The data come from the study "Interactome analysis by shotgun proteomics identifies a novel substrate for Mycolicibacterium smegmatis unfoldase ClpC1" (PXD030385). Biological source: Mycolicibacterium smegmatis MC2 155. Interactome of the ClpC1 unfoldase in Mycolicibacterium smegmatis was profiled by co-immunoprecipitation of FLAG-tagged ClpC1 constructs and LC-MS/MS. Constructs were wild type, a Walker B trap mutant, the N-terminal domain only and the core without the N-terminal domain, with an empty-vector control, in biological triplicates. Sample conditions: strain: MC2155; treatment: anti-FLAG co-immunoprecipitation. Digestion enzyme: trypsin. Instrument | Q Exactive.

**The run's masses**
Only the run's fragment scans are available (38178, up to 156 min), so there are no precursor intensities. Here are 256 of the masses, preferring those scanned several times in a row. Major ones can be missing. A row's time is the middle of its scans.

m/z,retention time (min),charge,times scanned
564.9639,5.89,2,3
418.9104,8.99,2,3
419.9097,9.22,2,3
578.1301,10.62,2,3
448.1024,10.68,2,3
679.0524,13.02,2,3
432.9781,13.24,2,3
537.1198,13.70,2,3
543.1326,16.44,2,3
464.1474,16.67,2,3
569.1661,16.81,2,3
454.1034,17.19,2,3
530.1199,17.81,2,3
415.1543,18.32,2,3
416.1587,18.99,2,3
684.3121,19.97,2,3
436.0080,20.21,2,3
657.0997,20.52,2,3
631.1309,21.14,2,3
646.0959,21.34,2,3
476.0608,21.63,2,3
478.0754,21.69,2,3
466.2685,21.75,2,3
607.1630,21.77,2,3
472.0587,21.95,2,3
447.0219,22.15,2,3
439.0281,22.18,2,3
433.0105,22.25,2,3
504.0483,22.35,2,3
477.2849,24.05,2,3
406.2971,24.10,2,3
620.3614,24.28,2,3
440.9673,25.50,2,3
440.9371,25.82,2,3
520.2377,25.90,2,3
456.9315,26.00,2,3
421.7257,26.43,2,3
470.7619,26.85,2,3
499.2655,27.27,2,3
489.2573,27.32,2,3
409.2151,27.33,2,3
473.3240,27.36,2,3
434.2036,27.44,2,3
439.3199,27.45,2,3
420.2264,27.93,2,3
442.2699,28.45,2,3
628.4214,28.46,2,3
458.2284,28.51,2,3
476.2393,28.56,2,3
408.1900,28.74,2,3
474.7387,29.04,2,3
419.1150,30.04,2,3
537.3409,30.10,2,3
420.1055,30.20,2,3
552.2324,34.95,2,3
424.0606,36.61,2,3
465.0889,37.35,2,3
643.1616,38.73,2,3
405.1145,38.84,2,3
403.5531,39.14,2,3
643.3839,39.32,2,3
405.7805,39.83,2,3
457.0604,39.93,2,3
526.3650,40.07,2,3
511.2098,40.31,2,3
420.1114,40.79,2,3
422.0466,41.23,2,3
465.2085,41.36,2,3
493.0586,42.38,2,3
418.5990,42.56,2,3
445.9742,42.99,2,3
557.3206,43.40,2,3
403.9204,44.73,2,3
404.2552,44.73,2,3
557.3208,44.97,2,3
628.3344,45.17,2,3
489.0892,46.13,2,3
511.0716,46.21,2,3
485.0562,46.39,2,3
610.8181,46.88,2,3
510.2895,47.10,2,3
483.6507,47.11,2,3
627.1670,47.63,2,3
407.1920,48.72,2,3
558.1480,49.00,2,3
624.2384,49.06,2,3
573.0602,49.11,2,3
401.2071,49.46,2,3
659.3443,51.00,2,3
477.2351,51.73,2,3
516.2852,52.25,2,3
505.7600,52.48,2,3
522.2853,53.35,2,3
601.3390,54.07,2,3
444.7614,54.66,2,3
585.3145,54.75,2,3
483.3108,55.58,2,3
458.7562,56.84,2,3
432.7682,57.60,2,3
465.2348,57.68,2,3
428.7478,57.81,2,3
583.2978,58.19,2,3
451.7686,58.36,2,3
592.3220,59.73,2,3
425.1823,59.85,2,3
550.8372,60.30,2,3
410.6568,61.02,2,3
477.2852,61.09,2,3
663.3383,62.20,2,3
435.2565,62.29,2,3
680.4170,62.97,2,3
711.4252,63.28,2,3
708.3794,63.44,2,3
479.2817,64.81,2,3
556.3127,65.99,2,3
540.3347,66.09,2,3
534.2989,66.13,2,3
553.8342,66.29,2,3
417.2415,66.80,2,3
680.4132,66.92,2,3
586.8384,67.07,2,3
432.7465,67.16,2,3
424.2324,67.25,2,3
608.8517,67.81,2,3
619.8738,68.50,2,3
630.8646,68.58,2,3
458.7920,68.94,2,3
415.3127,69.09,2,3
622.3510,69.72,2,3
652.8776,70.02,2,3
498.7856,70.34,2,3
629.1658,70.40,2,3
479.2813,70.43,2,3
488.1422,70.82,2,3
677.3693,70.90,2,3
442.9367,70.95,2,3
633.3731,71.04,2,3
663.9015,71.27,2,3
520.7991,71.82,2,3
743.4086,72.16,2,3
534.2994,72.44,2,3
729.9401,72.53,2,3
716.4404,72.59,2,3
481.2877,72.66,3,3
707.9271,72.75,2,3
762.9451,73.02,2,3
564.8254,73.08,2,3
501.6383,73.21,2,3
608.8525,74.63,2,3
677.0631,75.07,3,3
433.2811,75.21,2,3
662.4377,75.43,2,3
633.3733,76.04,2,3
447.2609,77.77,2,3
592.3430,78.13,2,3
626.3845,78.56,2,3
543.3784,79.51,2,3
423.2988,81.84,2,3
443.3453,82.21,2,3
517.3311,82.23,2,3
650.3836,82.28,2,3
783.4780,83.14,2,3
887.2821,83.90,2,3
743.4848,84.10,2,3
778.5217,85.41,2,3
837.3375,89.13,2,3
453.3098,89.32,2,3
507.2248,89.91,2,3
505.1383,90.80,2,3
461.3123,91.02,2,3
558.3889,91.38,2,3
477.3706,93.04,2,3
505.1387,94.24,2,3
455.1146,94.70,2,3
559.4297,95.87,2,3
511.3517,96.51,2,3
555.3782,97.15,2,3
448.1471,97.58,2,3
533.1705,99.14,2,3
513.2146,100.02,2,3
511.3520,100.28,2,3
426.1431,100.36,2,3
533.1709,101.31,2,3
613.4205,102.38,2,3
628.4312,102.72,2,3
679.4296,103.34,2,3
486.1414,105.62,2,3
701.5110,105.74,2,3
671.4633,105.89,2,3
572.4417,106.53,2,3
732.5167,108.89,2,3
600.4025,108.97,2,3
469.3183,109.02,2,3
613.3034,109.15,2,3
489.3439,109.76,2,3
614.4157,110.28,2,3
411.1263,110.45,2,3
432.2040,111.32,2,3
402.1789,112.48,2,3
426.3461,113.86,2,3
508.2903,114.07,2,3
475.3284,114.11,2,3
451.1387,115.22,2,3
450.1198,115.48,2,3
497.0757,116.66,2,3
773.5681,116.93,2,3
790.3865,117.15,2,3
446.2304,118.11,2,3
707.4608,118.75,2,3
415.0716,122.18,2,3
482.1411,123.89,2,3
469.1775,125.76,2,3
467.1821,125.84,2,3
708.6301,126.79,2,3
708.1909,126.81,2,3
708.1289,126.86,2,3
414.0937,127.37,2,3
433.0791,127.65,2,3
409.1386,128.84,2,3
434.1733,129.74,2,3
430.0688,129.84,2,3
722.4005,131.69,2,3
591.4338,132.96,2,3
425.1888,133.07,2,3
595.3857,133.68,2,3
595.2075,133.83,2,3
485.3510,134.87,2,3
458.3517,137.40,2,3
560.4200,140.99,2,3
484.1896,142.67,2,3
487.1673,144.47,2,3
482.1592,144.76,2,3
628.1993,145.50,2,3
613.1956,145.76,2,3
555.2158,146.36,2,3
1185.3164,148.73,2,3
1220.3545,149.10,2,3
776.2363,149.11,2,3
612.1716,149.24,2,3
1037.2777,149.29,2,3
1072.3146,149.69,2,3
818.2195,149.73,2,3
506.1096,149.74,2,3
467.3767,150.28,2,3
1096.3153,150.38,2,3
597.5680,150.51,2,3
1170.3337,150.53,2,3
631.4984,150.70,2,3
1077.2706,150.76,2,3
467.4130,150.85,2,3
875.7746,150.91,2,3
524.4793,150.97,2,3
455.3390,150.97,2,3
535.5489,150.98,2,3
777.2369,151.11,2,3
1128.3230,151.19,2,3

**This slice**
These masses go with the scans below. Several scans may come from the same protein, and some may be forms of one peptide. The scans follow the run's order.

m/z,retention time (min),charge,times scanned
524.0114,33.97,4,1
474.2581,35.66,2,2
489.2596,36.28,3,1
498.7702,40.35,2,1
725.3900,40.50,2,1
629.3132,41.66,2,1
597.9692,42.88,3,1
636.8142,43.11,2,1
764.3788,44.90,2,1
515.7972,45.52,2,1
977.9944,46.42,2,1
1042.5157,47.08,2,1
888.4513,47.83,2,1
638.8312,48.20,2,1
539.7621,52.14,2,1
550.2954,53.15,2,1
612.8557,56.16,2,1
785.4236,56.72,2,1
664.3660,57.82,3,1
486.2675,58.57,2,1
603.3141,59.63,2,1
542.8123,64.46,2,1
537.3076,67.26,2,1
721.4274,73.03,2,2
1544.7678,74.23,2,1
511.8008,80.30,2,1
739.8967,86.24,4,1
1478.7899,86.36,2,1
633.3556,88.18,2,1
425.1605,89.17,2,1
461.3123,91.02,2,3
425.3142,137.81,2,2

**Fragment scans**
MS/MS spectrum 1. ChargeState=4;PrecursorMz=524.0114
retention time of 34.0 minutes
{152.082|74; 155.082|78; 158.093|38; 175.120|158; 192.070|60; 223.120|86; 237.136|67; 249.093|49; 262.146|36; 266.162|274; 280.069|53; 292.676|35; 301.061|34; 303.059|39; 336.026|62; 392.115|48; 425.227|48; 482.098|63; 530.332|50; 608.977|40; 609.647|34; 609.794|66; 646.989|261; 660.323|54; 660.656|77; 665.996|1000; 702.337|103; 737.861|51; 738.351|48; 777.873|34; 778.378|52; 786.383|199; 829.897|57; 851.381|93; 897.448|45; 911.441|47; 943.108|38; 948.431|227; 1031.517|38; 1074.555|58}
Matched peaks: 175.120 -> y1 +R, 851.381 -> y10, 948.431 -> y11 +P, 609.794 -> y14(2+) +GGR, 702.337 -> y16(2+) +GQ, 737.861 -> y17(2+) +A, 786.383 -> y18(2+) +P, 608.977 -> y20(3+) +PR, 646.989 -> y22(3+) +GG, 665.996 -> y23(3+) +G, 155.082 -> b2 +PG, 158.093 -> y1-17, 777.873 -> y18-17(2+), 778.378 -> y18-17(2+) 13C
Plausible peptides:
1. PGGGPRPAGQGGRPGGGGGGGNYR (fairly confident)

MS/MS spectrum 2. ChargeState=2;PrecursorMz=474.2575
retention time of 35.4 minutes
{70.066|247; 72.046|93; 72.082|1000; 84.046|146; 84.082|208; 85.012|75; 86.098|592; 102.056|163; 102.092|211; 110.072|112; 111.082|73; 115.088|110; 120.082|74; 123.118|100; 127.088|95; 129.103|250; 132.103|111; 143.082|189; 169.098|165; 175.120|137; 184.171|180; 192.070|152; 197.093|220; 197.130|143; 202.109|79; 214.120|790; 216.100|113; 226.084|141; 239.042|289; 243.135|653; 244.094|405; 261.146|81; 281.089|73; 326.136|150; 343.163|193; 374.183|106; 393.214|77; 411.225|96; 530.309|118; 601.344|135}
Matched peaks: 175.120 -> y1 +R, 530.309 -> y5, 601.344 -> y6 +A, 143.082 -> b2 +AA, 214.120 -> b3 +A, 115.088 -> a2, 72.082 -> imm V, 84.046 -> imm Q-17
Plausible peptides:
1. AAAMAGAQVR via the M+2 peak (confident)

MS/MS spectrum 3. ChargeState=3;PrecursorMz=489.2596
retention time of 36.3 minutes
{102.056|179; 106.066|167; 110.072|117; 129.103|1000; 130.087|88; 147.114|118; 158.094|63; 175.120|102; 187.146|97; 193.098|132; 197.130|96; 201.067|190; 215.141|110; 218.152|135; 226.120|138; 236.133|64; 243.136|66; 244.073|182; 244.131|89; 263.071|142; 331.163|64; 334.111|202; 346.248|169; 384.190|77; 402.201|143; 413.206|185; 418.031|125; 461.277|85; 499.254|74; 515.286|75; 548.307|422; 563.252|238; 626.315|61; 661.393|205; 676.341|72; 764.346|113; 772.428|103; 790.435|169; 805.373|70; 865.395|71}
Matched peaks: 147.114 -> y1 +K, 218.152 -> y2 +A, 346.248 -> y3 +K, 461.277 -> y4 +D, 548.307 -> y5 +S, 661.393 -> y6 +L, 790.435 -> y7 +E, 563.252 -> b5, 676.341 -> b6 +L, 805.373 -> b7 +E, 129.103 -> y1-18, 130.087 -> y1-17, 772.428 -> y7-18, 499.254 -> b5-64, 331.163 -> int. SDK, 334.111 -> int. DM[Oxidation]A, 402.201 -> int. SDKA, 102.056 -> imm E
Plausible peptides:
1. TKDM[Oxidation]ALELSDKAK (confident)

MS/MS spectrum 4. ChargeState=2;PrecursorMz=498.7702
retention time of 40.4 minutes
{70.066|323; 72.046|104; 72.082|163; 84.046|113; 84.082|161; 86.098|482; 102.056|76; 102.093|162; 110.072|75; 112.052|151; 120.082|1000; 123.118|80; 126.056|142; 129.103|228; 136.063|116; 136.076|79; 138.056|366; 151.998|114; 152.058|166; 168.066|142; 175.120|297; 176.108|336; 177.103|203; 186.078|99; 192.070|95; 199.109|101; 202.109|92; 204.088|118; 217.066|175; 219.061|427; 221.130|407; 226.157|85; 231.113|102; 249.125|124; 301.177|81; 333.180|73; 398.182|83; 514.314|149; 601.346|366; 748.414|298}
Matched peaks: 175.120 -> y1 +R, 514.314 -> y5, 601.346 -> y6 +S, 301.177 -> y6(2+), 748.414 -> y7 +F, 249.125 -> b2 +FT, 231.113 -> b2-18, 221.130 -> a2, 70.066 -> imm P, 84.082 -> imm K-17, 120.082 -> imm F
Plausible peptides:
1. FTFSGGPKR (leaning)

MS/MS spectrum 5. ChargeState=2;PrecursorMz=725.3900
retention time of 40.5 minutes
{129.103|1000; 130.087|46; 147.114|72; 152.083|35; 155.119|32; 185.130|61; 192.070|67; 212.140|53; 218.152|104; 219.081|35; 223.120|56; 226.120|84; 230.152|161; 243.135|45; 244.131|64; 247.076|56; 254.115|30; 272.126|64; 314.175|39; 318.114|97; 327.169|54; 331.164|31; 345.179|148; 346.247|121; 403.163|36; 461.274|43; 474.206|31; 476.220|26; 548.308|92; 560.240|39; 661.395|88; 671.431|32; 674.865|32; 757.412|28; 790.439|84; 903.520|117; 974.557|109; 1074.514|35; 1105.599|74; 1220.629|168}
Relative to scan 3, the neutral mass is about 15.99 Da lighter. Shared peaks include scan 3's y1, y2, y3, y4, y5, y6 and y7.
Matched peaks: 147.114 -> y1 +K, 218.152 -> y2 +A, 346.247 -> y3 +K, 461.274 -> y4 +D, 548.308 -> y5 +S, 661.395 -> y6 +L, 790.439 -> y7 +E, 903.520 -> y8 +L, 974.557 -> y9 +A, 1105.599 -> y10 +M, 1220.629 -> y11 +D, 674.865 -> y12(2+) +K, 230.152 -> b2 +TK, 345.179 -> b3 +D, 476.220 -> b4 +M, 129.103 -> y1-18, 130.087 -> y1-17, 212.140 -> b2-18, 327.169 -> b3-18, 185.130 -> int. AL, 219.081 -> int. DM-28, 243.135 -> int. LE, 244.131 -> int. KD, 247.076 -> int. DM, 314.175 -> int. ALE, 318.114 -> int. DMA, 331.164 -> int. SDK
Plausible peptides:
1. TKDMALELSDKAK (confident)

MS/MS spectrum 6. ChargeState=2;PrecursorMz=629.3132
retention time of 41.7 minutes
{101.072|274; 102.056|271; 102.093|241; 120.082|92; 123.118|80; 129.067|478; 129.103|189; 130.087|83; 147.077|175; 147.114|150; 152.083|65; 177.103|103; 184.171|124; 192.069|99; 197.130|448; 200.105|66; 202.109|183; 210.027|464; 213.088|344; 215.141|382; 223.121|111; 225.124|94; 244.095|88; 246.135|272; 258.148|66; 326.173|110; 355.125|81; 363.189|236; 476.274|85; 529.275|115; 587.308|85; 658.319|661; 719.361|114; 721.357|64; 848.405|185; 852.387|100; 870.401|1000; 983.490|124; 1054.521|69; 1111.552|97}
Matched peaks: 147.077 -> y2 +AG, 529.275 -> b5, 658.319 -> b6 +E, 870.401 -> b8 +PD, 983.490 -> b9 +L, 1054.521 -> b10 +A, 1111.552 -> b11 +G, 129.067 -> y2-18, 852.387 -> b8-18, 200.105 -> int. AGA, 326.173 -> int. PDL, 102.056 -> imm E
Plausible peptides:
1. RAETAEPDLAGAG (confident)

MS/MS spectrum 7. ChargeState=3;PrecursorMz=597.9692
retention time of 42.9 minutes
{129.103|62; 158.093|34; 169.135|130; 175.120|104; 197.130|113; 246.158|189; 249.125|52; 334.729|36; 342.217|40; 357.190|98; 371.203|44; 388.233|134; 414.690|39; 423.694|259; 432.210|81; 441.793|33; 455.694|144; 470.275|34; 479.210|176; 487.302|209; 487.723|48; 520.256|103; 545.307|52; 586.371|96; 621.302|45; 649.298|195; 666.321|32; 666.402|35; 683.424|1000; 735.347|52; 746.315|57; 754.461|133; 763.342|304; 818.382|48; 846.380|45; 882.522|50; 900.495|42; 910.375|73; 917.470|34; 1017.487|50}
Matched peaks: 175.120 -> y1 +R, 388.233 -> y4 +GGV, 487.302 -> y5 +V, 586.371 -> y6 +V, 683.424 -> y7 +P, 342.217 -> y7(2+), 754.461 -> y8 +A, 882.522 -> y9 +Q, 357.190 -> b3 +RAE, 520.256 -> b4 +Y, 649.298 -> b5 +E, 763.342 -> b6 +N, 910.375 -> b7 +M[Oxidation], 455.694 -> b7(2+), 158.093 -> y1-17, 371.203 -> y4-17, 470.275 -> y5-17, 666.402 -> y7-17, 746.315 -> b6-17, 846.380 -> b7-64, 621.302 -> a5, 735.347 -> a6, 169.135 -> int. PV-28, 197.130 -> int. PV
Plausible peptides:
1. RAEYENM[Oxidation]QAPVVGGVR (confident)

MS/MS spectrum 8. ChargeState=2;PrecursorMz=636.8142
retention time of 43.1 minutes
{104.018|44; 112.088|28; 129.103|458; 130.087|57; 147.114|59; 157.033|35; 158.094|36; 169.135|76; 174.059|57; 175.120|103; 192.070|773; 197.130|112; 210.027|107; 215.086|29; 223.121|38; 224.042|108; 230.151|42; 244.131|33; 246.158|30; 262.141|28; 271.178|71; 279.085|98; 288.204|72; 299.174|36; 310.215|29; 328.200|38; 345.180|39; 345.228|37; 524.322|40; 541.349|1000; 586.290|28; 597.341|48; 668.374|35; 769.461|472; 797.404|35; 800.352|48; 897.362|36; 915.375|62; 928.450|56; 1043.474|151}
Matched peaks: 147.114 -> y1 +K, 262.141 -> y2 +D, 797.404 -> y7, 928.450 -> y8 +M, 1043.474 -> y9 +D, 586.290 -> y10(2+) +K, 230.151 -> b2 +TK, 345.180 -> b3 +D, 129.103 -> y1-18, 130.087 -> y1-17, 244.131 -> y2-18
Plausible peptides:
1. TKDMALELSDK and a sodium ion in place of a proton (+21.982 Da), position not fixed by the fragments (tentative)

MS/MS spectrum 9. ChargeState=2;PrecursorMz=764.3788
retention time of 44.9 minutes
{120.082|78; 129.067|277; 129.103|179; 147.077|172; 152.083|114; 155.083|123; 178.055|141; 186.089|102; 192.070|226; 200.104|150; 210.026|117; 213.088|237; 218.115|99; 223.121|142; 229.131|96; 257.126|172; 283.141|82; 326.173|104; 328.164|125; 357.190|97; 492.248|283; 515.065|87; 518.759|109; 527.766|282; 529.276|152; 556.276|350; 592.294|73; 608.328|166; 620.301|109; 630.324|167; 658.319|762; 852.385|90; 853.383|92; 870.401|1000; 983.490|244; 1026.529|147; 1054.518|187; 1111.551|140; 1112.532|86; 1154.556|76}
Relative to scan 6, this peptide measures about 270.13 Da heavier. Shared peaks include that scan's b5, b6, b8, b9, b10 and b11.
Matched peaks: 147.077 -> y2 +GA, 218.115 -> y3 +A, 357.190 -> b3 +RAE, 529.276 -> b5 +TA, 658.319 -> b6 +E, 870.401 -> b8 +PD, 983.490 -> b9 +L, 492.248 -> b9(2+), 1054.518 -> b10 +A, 527.766 -> b10(2+), 1111.551 -> b11 +G, 556.276 -> b11(2+), 620.301 -> b13(2+) +AG, 129.067 -> y2-18, 200.104 -> y3-18, 852.385 -> b8-18, 853.383 -> b8-17, 518.759 -> b10-18(2+), 630.324 -> a6, 1026.529 -> a10, 186.089 -> int. GAG, 213.088 -> int. PD, 257.126 -> int. AGAG, 326.173 -> int. PDL
Plausible peptides:
1. RAETAEPDLAGAGAAGA (confident)

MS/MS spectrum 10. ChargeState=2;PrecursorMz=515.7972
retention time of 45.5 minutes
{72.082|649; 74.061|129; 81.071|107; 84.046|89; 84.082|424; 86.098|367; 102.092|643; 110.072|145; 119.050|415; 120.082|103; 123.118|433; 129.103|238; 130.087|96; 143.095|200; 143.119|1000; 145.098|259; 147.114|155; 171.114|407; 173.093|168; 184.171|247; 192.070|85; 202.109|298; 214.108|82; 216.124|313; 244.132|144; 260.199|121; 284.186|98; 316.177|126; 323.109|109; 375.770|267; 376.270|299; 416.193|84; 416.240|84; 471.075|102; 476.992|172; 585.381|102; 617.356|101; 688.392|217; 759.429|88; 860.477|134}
Matched peaks: no assignments
Plausible peptides: none found

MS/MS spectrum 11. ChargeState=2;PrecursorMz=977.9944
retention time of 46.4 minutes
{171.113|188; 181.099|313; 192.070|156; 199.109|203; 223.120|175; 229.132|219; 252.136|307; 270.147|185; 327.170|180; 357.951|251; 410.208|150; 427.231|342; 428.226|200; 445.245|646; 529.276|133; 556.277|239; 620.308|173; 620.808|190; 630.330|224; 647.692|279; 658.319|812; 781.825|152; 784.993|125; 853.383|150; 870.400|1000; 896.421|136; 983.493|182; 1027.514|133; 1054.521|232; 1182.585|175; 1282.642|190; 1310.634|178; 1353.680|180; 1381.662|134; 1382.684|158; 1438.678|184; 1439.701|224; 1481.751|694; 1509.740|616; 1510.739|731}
Against scan 9, the neutral mass is about 427.23 Da heavier. Shared peaks include scan 9's b5, b6, b8, b9, b10, b11(2+) and b13(2+).
Matched peaks: 529.276 -> b5, 658.319 -> b6 +E, 870.400 -> b8 +PD, 983.493 -> b9 +L, 1054.521 -> b10 +A, 556.277 -> b11(2+) +G, 1182.585 -> b12 +A, 620.308 -> b13(2+) +G, 1310.634 -> b14 +A, 1381.662 -> b15 +A, 1509.740 -> b17 +GA, 853.383 -> b8-17, 1282.642 -> a14, 1353.680 -> a15, 1481.751 -> a17, 252.136 -> int. APT-18, 270.147 -> int. APT, 327.170 -> int. GAPT, 620.808 -> b13(2+) 13C, 1510.739 -> b17 13C
Plausible peptides:
1. RAETAEPDLAGAGAAGAPTAGT (fairly confident)

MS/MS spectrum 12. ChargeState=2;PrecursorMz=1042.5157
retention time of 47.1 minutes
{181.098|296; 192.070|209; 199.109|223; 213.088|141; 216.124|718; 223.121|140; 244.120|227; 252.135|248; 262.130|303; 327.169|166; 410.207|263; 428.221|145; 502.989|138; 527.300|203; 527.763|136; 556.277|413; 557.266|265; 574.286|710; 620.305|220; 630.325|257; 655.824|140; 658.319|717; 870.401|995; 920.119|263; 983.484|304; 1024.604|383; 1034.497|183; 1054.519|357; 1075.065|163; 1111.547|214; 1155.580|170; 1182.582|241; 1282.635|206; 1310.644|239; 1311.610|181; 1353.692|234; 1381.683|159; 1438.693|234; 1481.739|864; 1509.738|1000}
Compared with scan 11, the neutral mass is about 129.04 Da heavier. Shared peaks include scan 11's b9, b10, b11(2+), b12, b13(2+), b14, b15 and b17.
Matched peaks: 658.319 -> b6, 870.401 -> b8 +PD, 983.484 -> b9 +L, 1054.519 -> b10 +A, 1111.547 -> b11 +G, 556.277 -> b11(2+), 1182.582 -> b12 +A, 620.305 -> b13(2+) +G, 1310.644 -> b14 +A, 655.824 -> b14(2+), 1381.683 -> b15 +A, 1438.693 -> b16 +G, 1509.738 -> b17 +A, 630.325 -> a6, 1353.692 -> a15, 1481.739 -> a17, 181.098 -> int. PT-18, 199.109 -> int. PT, 213.088 -> int. PD, 327.169 -> int. GAPT
Plausible peptides:
1. RAETAEPDLAGAGAAGAPTAGTE (fairly confident)

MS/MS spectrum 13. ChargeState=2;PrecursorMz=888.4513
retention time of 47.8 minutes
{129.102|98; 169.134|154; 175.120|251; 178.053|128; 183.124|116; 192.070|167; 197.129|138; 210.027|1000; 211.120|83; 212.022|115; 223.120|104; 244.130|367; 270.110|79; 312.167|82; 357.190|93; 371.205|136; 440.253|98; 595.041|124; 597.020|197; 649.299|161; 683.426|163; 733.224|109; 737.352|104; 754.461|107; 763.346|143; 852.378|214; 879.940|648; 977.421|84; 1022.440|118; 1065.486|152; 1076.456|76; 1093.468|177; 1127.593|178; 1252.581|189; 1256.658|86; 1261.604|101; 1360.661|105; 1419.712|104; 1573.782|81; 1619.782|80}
Compared with scan 7, this peptide measures about 16.00 Da lighter. Recurring here: scan 7's b3, b5, b6, y1, y7 and y8.
Matched peaks: 175.120 -> y1 +R, 683.426 -> y7, 754.461 -> y8 +A, 1127.593 -> y11 +NMQ, 1256.658 -> y12 +E, 1419.712 -> y13 +Y, 1619.782 -> y15 +AE, 357.190 -> b3 +RAE, 649.299 -> b5 +YE, 763.346 -> b6 +N, 1022.440 -> b8 +MQ, 1093.468 -> b9 +A, 371.205 -> y4-17, 211.120 -> b2-17, 1076.456 -> b9-17, 1065.486 -> a9, 879.940 -> parent-17(2+)
Plausible peptides:
1. RAEYENMQAPVVGGVR (confident)

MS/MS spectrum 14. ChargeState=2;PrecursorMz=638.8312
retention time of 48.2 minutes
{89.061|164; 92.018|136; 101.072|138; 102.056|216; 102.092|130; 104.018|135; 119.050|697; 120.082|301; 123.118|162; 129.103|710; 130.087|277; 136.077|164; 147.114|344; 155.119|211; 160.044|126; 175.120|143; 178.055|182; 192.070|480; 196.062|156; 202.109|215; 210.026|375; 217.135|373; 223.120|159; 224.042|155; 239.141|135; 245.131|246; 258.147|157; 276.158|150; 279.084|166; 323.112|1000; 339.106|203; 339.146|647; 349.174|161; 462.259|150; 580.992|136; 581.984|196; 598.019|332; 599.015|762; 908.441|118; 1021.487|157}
Matched peaks: 147.114 -> y1 +K, 349.174 -> y3 +SD, 462.259 -> y4 +L, 1021.487 -> y9, 129.103 -> y1-18, 130.087 -> y1-17, 239.141 -> b2-17, 102.056 -> imm E
Plausible peptides:
1. [Delta:H(2)C(2)]-TKDMALELSDK (doubtful)

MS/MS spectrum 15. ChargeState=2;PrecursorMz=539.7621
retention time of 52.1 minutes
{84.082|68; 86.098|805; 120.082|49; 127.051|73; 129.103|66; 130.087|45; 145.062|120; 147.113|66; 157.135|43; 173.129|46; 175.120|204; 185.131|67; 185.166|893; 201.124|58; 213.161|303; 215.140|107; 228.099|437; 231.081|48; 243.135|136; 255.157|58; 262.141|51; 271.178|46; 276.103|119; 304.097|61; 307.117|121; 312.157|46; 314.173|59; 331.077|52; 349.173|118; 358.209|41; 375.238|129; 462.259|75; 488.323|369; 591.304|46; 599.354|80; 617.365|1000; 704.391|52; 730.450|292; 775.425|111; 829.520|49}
Matched peaks: 147.113 -> y1 +K, 262.141 -> y2 +D, 349.173 -> y3 +S, 462.259 -> y4 +L, 591.304 -> y5 +E, 704.391 -> y6 +L, 775.425 -> y7 +A, 304.097 -> b2 +[Carbamidomethyl]-DM, 129.103 -> y1-18, 130.087 -> y1-17, 145.062 -> a1, 276.103 -> a2, 314.173 -> int. ALE, 84.082 -> imm K-17, 86.098 -> imm L/I
Plausible peptides:
1. [Carbamidomethyl]-DMALELSDK (leaning)
2. DM[Carbamidomethyl]ALELSDK (doubtful)
Positional isomers that this scan does not fully resolve.

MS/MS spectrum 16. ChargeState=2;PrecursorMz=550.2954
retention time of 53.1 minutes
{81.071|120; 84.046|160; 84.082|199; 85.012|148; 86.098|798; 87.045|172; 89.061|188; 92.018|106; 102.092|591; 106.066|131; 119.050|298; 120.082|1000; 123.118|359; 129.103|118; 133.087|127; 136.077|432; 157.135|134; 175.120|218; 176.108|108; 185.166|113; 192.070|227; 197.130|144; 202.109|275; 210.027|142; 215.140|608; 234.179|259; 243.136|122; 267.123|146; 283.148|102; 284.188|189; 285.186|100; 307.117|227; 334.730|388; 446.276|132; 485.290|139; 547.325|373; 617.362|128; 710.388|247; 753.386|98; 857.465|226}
Matched peaks: 175.120 -> y1 +R, 446.276 -> y4 +AVT, 547.325 -> y5 +T, 710.388 -> y6 +Y, 857.465 -> y7 +F, 243.136 -> b2 +EL, 215.140 -> a2, 84.046 -> imm E-18, 86.098 -> imm L/I, 120.082 -> imm F, 136.077 -> imm Y
Plausible peptides:
1. ELFYTAVTR (confident)

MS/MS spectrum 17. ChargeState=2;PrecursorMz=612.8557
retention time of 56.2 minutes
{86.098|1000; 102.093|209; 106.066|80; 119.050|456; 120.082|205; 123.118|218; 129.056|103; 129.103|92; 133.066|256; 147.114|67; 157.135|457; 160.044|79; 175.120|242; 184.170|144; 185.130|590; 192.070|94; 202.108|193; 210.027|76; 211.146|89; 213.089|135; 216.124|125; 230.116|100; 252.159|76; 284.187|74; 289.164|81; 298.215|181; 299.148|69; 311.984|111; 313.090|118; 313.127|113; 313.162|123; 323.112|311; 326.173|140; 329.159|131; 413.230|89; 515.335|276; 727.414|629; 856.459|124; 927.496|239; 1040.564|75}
Matched peaks: 175.120 -> y1 +R, 289.164 -> y2 +N, 515.335 -> y4 +LI, 727.414 -> y6 +PD, 856.459 -> y7 +E, 927.496 -> y8 +A, 185.130 -> b2 +AL, 298.215 -> b3 +L, 157.135 -> a2, 213.089 -> int. PD, 326.173 -> int. PDL, 86.098 -> imm L/I
Plausible peptides:
1. ALLAEPDLINR (confident)

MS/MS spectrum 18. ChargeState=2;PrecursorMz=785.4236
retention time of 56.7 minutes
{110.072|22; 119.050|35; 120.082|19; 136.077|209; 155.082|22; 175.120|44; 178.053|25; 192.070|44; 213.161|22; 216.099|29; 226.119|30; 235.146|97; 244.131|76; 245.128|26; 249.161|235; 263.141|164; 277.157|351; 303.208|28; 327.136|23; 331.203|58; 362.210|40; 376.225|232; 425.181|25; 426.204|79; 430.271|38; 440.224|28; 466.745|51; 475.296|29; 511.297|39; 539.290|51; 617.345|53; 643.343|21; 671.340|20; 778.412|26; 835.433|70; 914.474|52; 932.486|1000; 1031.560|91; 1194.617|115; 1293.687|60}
Matched peaks: 175.120 -> y1 +R, 778.412 -> y8, 835.433 -> y9 +G, 932.486 -> y10 +P, 466.745 -> y10(2+), 1031.560 -> y11 +V, 1194.617 -> y12 +Y, 1293.687 -> y13 +V, 277.157 -> b2 +YL, 376.225 -> b3 +V, 539.290 -> b4 +Y, 245.128 -> y2-17, 914.474 -> y10-18, 249.161 -> a2, 511.297 -> a4, 155.082 -> int. PG, 213.161 -> int. LV, 216.099 -> int. GAS, 226.119 -> int. PGA, 235.146 -> int. VY-28, 263.141 -> int. VY, 362.210 -> int. VYV, 475.296 -> int. LVYV, 136.077 -> imm Y
Plausible peptides:
1. YLVYVPGASSTGISR (confident)

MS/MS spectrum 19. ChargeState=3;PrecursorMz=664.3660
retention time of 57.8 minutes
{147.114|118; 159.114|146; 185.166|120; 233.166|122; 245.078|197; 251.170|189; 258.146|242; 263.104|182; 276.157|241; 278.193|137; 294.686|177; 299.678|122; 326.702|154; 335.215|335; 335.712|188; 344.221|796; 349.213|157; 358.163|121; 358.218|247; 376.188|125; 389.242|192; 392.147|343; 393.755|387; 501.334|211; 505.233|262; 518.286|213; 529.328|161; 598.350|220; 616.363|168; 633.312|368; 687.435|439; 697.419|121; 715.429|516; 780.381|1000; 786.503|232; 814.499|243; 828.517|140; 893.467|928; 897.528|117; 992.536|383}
Matched peaks: 147.114 -> y1 +K, 159.114 -> y3(2+) +GL, 501.334 -> y5 +AL, 251.170 -> y5(2+), 616.363 -> y6 +D, 715.429 -> y7 +V, 358.218 -> y7(2+), 780.381 -> b15(2+), 598.350 -> y6-18, 299.678 -> y6-18(2+), 697.419 -> y7-18, 349.213 -> y7-18(2+)
Plausible peptides:
1. IAGQYAKPRSSDVDALGLK via the M+2 peak (doubtful)
2. IAGQ[Deamidated]YAKPRSSDVDALGLK via the M+1 peak (doubtful)
Deamidation and a 13C precursor both add about 1 Da.

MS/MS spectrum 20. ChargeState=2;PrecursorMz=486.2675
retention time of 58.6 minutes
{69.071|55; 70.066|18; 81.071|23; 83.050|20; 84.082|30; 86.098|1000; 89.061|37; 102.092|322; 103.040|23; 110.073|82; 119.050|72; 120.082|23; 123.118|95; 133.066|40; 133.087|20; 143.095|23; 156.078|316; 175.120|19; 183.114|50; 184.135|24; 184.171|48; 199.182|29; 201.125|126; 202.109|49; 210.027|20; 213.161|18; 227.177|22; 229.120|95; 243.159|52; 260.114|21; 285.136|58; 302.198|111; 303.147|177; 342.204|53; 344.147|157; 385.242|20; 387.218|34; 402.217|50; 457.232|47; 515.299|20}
Matched peaks: 156.078 -> y1 +H, 303.147 -> y2 +F, 402.217 -> y3 +V, 515.299 -> y4 +I, 229.120 -> b2 +ID, 344.147 -> b3 +D, 457.232 -> b4 +I, 285.136 -> y2-18, 201.125 -> a2, 199.182 -> int. II-28, 213.161 -> int. IV, 227.177 -> int. II, 342.204 -> int. DII, 86.098 -> imm L/I, 110.073 -> imm H, 120.082 -> imm F
Plausible peptides:
1. IDDIIVFH (confident)

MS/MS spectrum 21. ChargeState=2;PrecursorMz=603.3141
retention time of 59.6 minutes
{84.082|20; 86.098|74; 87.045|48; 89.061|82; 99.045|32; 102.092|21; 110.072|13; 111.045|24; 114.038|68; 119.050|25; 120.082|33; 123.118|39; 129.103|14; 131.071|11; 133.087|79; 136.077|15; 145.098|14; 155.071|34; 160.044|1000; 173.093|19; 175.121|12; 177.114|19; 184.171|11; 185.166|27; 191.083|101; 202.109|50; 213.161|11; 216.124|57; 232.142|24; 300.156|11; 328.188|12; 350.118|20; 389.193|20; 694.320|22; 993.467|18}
Matched peaks: 175.121 -> y1 +R, 232.142 -> y2 +G, 694.320 -> y6, 993.467 -> y9 +DAL, 213.161 -> b2 +VL, 328.188 -> b3 +D, 185.166 -> a2, 86.098 -> imm L/I, 120.082 -> imm F
Plausible peptides:
1. VLDALAEFDGR (fairly confident)

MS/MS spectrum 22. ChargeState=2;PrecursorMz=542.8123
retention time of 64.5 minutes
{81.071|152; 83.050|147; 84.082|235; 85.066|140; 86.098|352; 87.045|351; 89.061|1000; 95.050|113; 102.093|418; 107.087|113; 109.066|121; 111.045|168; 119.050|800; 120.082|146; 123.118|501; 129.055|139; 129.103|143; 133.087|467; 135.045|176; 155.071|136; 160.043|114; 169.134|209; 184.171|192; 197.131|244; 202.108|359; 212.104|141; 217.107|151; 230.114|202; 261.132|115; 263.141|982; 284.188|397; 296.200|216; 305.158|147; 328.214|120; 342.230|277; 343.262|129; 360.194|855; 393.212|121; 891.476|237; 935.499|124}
Matched peaks: no assignments
Plausible peptides: no confident match

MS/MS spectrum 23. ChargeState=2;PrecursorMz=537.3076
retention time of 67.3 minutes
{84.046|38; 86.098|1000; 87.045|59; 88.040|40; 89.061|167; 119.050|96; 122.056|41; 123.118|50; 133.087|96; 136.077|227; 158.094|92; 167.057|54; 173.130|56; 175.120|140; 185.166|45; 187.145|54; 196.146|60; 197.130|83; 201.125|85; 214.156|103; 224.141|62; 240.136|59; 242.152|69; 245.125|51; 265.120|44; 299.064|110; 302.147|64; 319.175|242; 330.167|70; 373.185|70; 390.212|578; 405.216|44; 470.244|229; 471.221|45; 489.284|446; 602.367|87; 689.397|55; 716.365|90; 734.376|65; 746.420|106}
Matched peaks: no assignments
Plausible peptides: unknown

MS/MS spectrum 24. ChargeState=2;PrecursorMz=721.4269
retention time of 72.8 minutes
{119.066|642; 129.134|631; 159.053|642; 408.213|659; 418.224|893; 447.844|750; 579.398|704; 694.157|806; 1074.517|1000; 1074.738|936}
Matched peaks: no assignments
Plausible peptides: unknown

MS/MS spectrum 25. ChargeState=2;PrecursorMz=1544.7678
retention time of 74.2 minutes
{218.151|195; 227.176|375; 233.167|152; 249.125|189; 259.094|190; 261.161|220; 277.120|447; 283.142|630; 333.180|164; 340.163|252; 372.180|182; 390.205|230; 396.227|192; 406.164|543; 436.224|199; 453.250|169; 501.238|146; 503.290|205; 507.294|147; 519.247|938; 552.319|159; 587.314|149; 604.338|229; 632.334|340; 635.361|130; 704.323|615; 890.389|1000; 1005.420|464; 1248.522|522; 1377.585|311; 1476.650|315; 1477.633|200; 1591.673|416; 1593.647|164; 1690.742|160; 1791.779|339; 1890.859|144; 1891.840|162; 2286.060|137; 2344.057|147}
Matched peaks: 218.151 -> y2 +AK, 333.180 -> y3 +D, 519.247 -> y5 +GE, 704.323 -> y7 +GQ, 890.389 -> y9 +GE, 1005.420 -> y10 +D, 1248.522 -> y12 +GW, 1377.585 -> y13 +E, 1476.650 -> y14 +V, 1591.673 -> y15 +D, 1690.742 -> y16 +V, 1791.779 -> y17 +T, 1890.859 -> y18 +V, 2286.060 -> y22, 227.176 -> b2 +IL, 503.290 -> b4 +FE, 632.334 -> b5 +E, 501.238 -> y5-18, 604.338 -> a5, 233.167 -> int. LF-28, 249.125 -> int. FE-28, 259.094 -> int. EE, 261.161 -> int. LF, 277.120 -> int. FE, 283.142 -> int. PGQ, 340.163 -> int. GPGQ, 372.180 -> int. EEI, 390.205 -> int. LFE, 396.227 -> int. PGQL, 406.164 -> int. FEE
Plausible peptides:
1. ILFEEIGPGQLVTVDVEGWDGEGQGEDAK via the M+1 peak (fairly confident)

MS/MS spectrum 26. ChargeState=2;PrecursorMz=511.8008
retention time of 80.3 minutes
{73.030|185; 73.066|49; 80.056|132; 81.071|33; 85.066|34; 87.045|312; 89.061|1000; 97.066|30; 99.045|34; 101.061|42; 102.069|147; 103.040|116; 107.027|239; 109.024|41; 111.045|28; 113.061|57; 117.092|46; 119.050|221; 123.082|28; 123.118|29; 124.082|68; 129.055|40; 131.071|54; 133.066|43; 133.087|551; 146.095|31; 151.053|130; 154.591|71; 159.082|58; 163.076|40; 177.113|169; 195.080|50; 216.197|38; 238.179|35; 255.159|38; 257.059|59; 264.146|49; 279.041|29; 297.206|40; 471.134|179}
Matched peaks: no assignments
Plausible peptides: none found

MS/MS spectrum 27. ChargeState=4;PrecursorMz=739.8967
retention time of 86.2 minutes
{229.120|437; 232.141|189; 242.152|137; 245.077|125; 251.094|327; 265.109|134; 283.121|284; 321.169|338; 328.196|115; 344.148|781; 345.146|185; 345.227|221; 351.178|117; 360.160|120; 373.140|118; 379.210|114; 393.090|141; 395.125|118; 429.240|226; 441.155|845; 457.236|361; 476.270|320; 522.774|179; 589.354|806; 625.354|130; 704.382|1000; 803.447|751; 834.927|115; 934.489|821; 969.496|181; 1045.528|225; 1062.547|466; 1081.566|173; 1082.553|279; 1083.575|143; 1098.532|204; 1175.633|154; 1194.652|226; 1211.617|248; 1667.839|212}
Matched peaks: 232.141 -> y2 +GR, 345.227 -> y3 +I, 476.270 -> y4 +M, 589.354 -> y5 +L, 704.382 -> y6 +D, 803.447 -> y7 +V, 934.489 -> y8 +M, 1062.547 -> y9 +Q, 1175.633 -> y10 +I, 229.120 -> b2 +ID, 344.148 -> b3 +D, 457.236 -> b4 +I, 1081.566 -> b9, 1194.652 -> b10 +L, 1667.839 -> b14, 328.196 -> y3-17, 1045.528 -> y9-17, 522.774 -> y9-18(2+), 429.240 -> a4, 242.152 -> int. QL, 245.077 -> int. DE, 360.160 -> int. DLM, 373.140 -> int. QDE, 379.210 -> int. HQL
Plausible peptides:
1. IDDIIVFHQLTQDEIIQMVDLMIGR via the M+1 peak (confident)

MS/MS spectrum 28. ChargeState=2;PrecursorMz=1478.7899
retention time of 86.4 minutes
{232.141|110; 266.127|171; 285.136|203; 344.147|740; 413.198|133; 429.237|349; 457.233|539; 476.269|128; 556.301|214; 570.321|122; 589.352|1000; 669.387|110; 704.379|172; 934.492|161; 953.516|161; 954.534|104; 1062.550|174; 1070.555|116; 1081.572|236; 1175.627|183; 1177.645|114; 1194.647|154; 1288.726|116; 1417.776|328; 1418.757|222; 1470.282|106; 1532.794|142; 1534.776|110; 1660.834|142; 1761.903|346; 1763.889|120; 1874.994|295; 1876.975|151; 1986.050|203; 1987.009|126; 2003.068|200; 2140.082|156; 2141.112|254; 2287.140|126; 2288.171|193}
Matched peaks: 232.141 -> y2 +GR, 476.269 -> y4 +MI, 589.352 -> y5 +L, 704.379 -> y6 +D, 934.492 -> y8 +MV, 1062.550 -> y9 +Q, 1175.627 -> y10 +I, 1288.726 -> y11 +I, 1417.776 -> y12 +E, 1532.794 -> y13 +D, 1660.834 -> y14 +Q, 1761.903 -> y15 +T, 1874.994 -> y16 +L, 2003.068 -> y17 +Q, 2140.082 -> y18 +H, 1070.555 -> y18(2+), 2287.140 -> y19 +F, 344.147 -> b3 +IDD, 457.233 -> b4 +I, 570.321 -> b5 +I, 669.387 -> b6 +V, 953.516 -> b8 +FH, 1081.572 -> b9 +Q, 1194.647 -> b10 +L, 1177.645 -> b10-17, 1763.889 -> b15-17, 1876.975 -> b16-17, 429.237 -> a4, 266.127 -> int. HQ, 285.136 -> int. FH, 413.198 -> int. FHQ
Plausible peptides:
1. IDDIIVFHQLTQDEIIQMVDLMIGR via the M+1 peak (confident)

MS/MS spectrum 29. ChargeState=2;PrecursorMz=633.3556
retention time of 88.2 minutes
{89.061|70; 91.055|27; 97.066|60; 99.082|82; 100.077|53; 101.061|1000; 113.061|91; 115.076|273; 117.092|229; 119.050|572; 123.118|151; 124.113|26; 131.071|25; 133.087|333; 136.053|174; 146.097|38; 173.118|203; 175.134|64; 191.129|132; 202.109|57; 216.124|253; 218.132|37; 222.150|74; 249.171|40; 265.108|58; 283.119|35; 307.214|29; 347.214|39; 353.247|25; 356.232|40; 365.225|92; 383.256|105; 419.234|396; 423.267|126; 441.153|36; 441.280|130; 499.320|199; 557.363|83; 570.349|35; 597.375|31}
Matched peaks: 419.234 -> b4
Plausible peptides:
1. FAISYHRSKR via the M+1 peak (doubtful)

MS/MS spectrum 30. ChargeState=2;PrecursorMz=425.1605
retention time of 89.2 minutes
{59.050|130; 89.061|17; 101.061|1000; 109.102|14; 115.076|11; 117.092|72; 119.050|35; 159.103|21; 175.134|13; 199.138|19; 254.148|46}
Matched peaks: no assignments
Plausible peptides: unidentified

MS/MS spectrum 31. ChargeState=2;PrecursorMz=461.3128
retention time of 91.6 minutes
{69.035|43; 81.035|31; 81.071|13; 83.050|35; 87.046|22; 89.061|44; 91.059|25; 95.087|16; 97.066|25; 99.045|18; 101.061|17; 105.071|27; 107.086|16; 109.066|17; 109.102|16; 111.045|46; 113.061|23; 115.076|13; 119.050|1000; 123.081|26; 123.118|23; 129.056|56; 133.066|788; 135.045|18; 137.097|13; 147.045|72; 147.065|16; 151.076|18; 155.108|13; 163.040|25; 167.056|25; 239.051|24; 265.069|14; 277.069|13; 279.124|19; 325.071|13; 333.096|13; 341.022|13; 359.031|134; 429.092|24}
Matched peaks: no assignments
Plausible peptides: not identified

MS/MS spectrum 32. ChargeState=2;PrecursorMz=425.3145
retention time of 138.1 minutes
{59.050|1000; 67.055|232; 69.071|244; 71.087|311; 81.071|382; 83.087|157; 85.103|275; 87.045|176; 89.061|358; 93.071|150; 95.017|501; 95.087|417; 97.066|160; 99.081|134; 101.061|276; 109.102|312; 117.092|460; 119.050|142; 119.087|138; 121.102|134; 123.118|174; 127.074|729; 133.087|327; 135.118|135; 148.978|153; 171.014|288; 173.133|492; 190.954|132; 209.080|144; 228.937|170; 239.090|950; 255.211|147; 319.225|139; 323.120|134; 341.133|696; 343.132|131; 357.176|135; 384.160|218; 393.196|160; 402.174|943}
Matched peaks: no assignments
Plausible peptides: none found

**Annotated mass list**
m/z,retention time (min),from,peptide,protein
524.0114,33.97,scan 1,PGGGPRPAGQGGRPGGGGGGGNYR,infB
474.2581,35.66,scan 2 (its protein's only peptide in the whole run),AAAMAGAQVR via the M+2 peak,TobH protein (A0QTG7) (rests on one peptide)
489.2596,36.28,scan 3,TKDM[Oxidation]ALELSDKAK,clpC1
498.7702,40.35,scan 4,FTFSGGPKR (uncertain),"clpC1, if the peptide is right"
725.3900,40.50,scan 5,TKDMALELSDKAK,clpC1
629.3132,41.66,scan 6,RAETAEPDLAGAG,clpC1
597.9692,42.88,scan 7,RAEYENM[Oxidation]QAPVVGGVR,infB
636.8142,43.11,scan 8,TKDMALELSDK with a sodium ion in place of a proton (+21.982 Da) (unlocalised) (only a guess),"clpC1, if the peptide is right"
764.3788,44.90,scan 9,RAETAEPDLAGAGAAGA,clpC1
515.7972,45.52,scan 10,no label,-
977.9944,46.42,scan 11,RAETAEPDLAGAGAAGAPTAGT,clpC1
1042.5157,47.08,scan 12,RAETAEPDLAGAGAAGAPTAGTE,clpC1
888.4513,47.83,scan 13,RAEYENMQAPVVGGVR,infB
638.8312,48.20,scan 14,[Delta:H(2)C(2)]-TKDMALELSDK (only a guess),"clpC1, if the peptide is right"
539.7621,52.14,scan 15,[Carbamidomethyl]-DMALELSDK (uncertain),"clpC1, if the peptide is right"
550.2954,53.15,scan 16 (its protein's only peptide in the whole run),ELFYTAVTR,recD (rests on one peptide)
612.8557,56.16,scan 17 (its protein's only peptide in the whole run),ALLAEPDLINR,NADH:flavin oxidoreductase/nadh oxidase (A0QSY4) (rests on one peptide)
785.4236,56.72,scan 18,YLVYVPGASSTGISR,rne
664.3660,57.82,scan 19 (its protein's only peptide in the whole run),IAGQYAKPRSSDVDALGLK via the M+2 peak (only a guess),"aroG, if the peptide is right (rests on one peptide)"
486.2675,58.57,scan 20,IDDIIVFH,clpC1
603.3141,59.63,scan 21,VLDALAEFDGR,rne
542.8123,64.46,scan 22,no label,-
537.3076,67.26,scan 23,no label,-
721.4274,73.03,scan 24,no label,-
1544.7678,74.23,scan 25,ILFEEIGPGQLVTVDVEGWDGEGQGEDAK via the M+1 peak,clpC1
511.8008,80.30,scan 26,no label,-
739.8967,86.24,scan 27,IDDIIVFHQLTQDEIIQMVDLMIGR via the M+1 peak,clpC1
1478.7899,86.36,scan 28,IDDIIVFHQLTQDEIIQMVDLMIGR via the M+1 peak,clpC1
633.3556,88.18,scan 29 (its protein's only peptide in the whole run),FAISYHRSKR via the M+1 peak (only a guess),"uvrC, if the peptide is right (rests on one peptide)"
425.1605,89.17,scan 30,no label,-
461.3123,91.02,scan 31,no label,-
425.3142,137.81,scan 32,no label,-

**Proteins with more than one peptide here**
- Scans 1, 7 and 13: 2 peptides of Translation initiation factor IF-2 (infB, I7FJV9). These scans cover residues 242-265 and 319-334 of its 934 residues.
- Scans 3, 5, 6, 9, 11, 12, 20, 25, 27 and 28: 8 peptides of ATP-dependent Clp protease ATP-binding subunit ClpC1 (clpC1, A0R574). These scans cover residues 713-737, 744-756, 789-817 and 826-848 of its 848 residues. Scans 4, 8, 14 and 15 may belong here too.
- Scans 18 and 21: 2 peptides of Ribonuclease E (rne, A0R152). These scans cover residues 40-50 and 511-525 of its 1037 residues.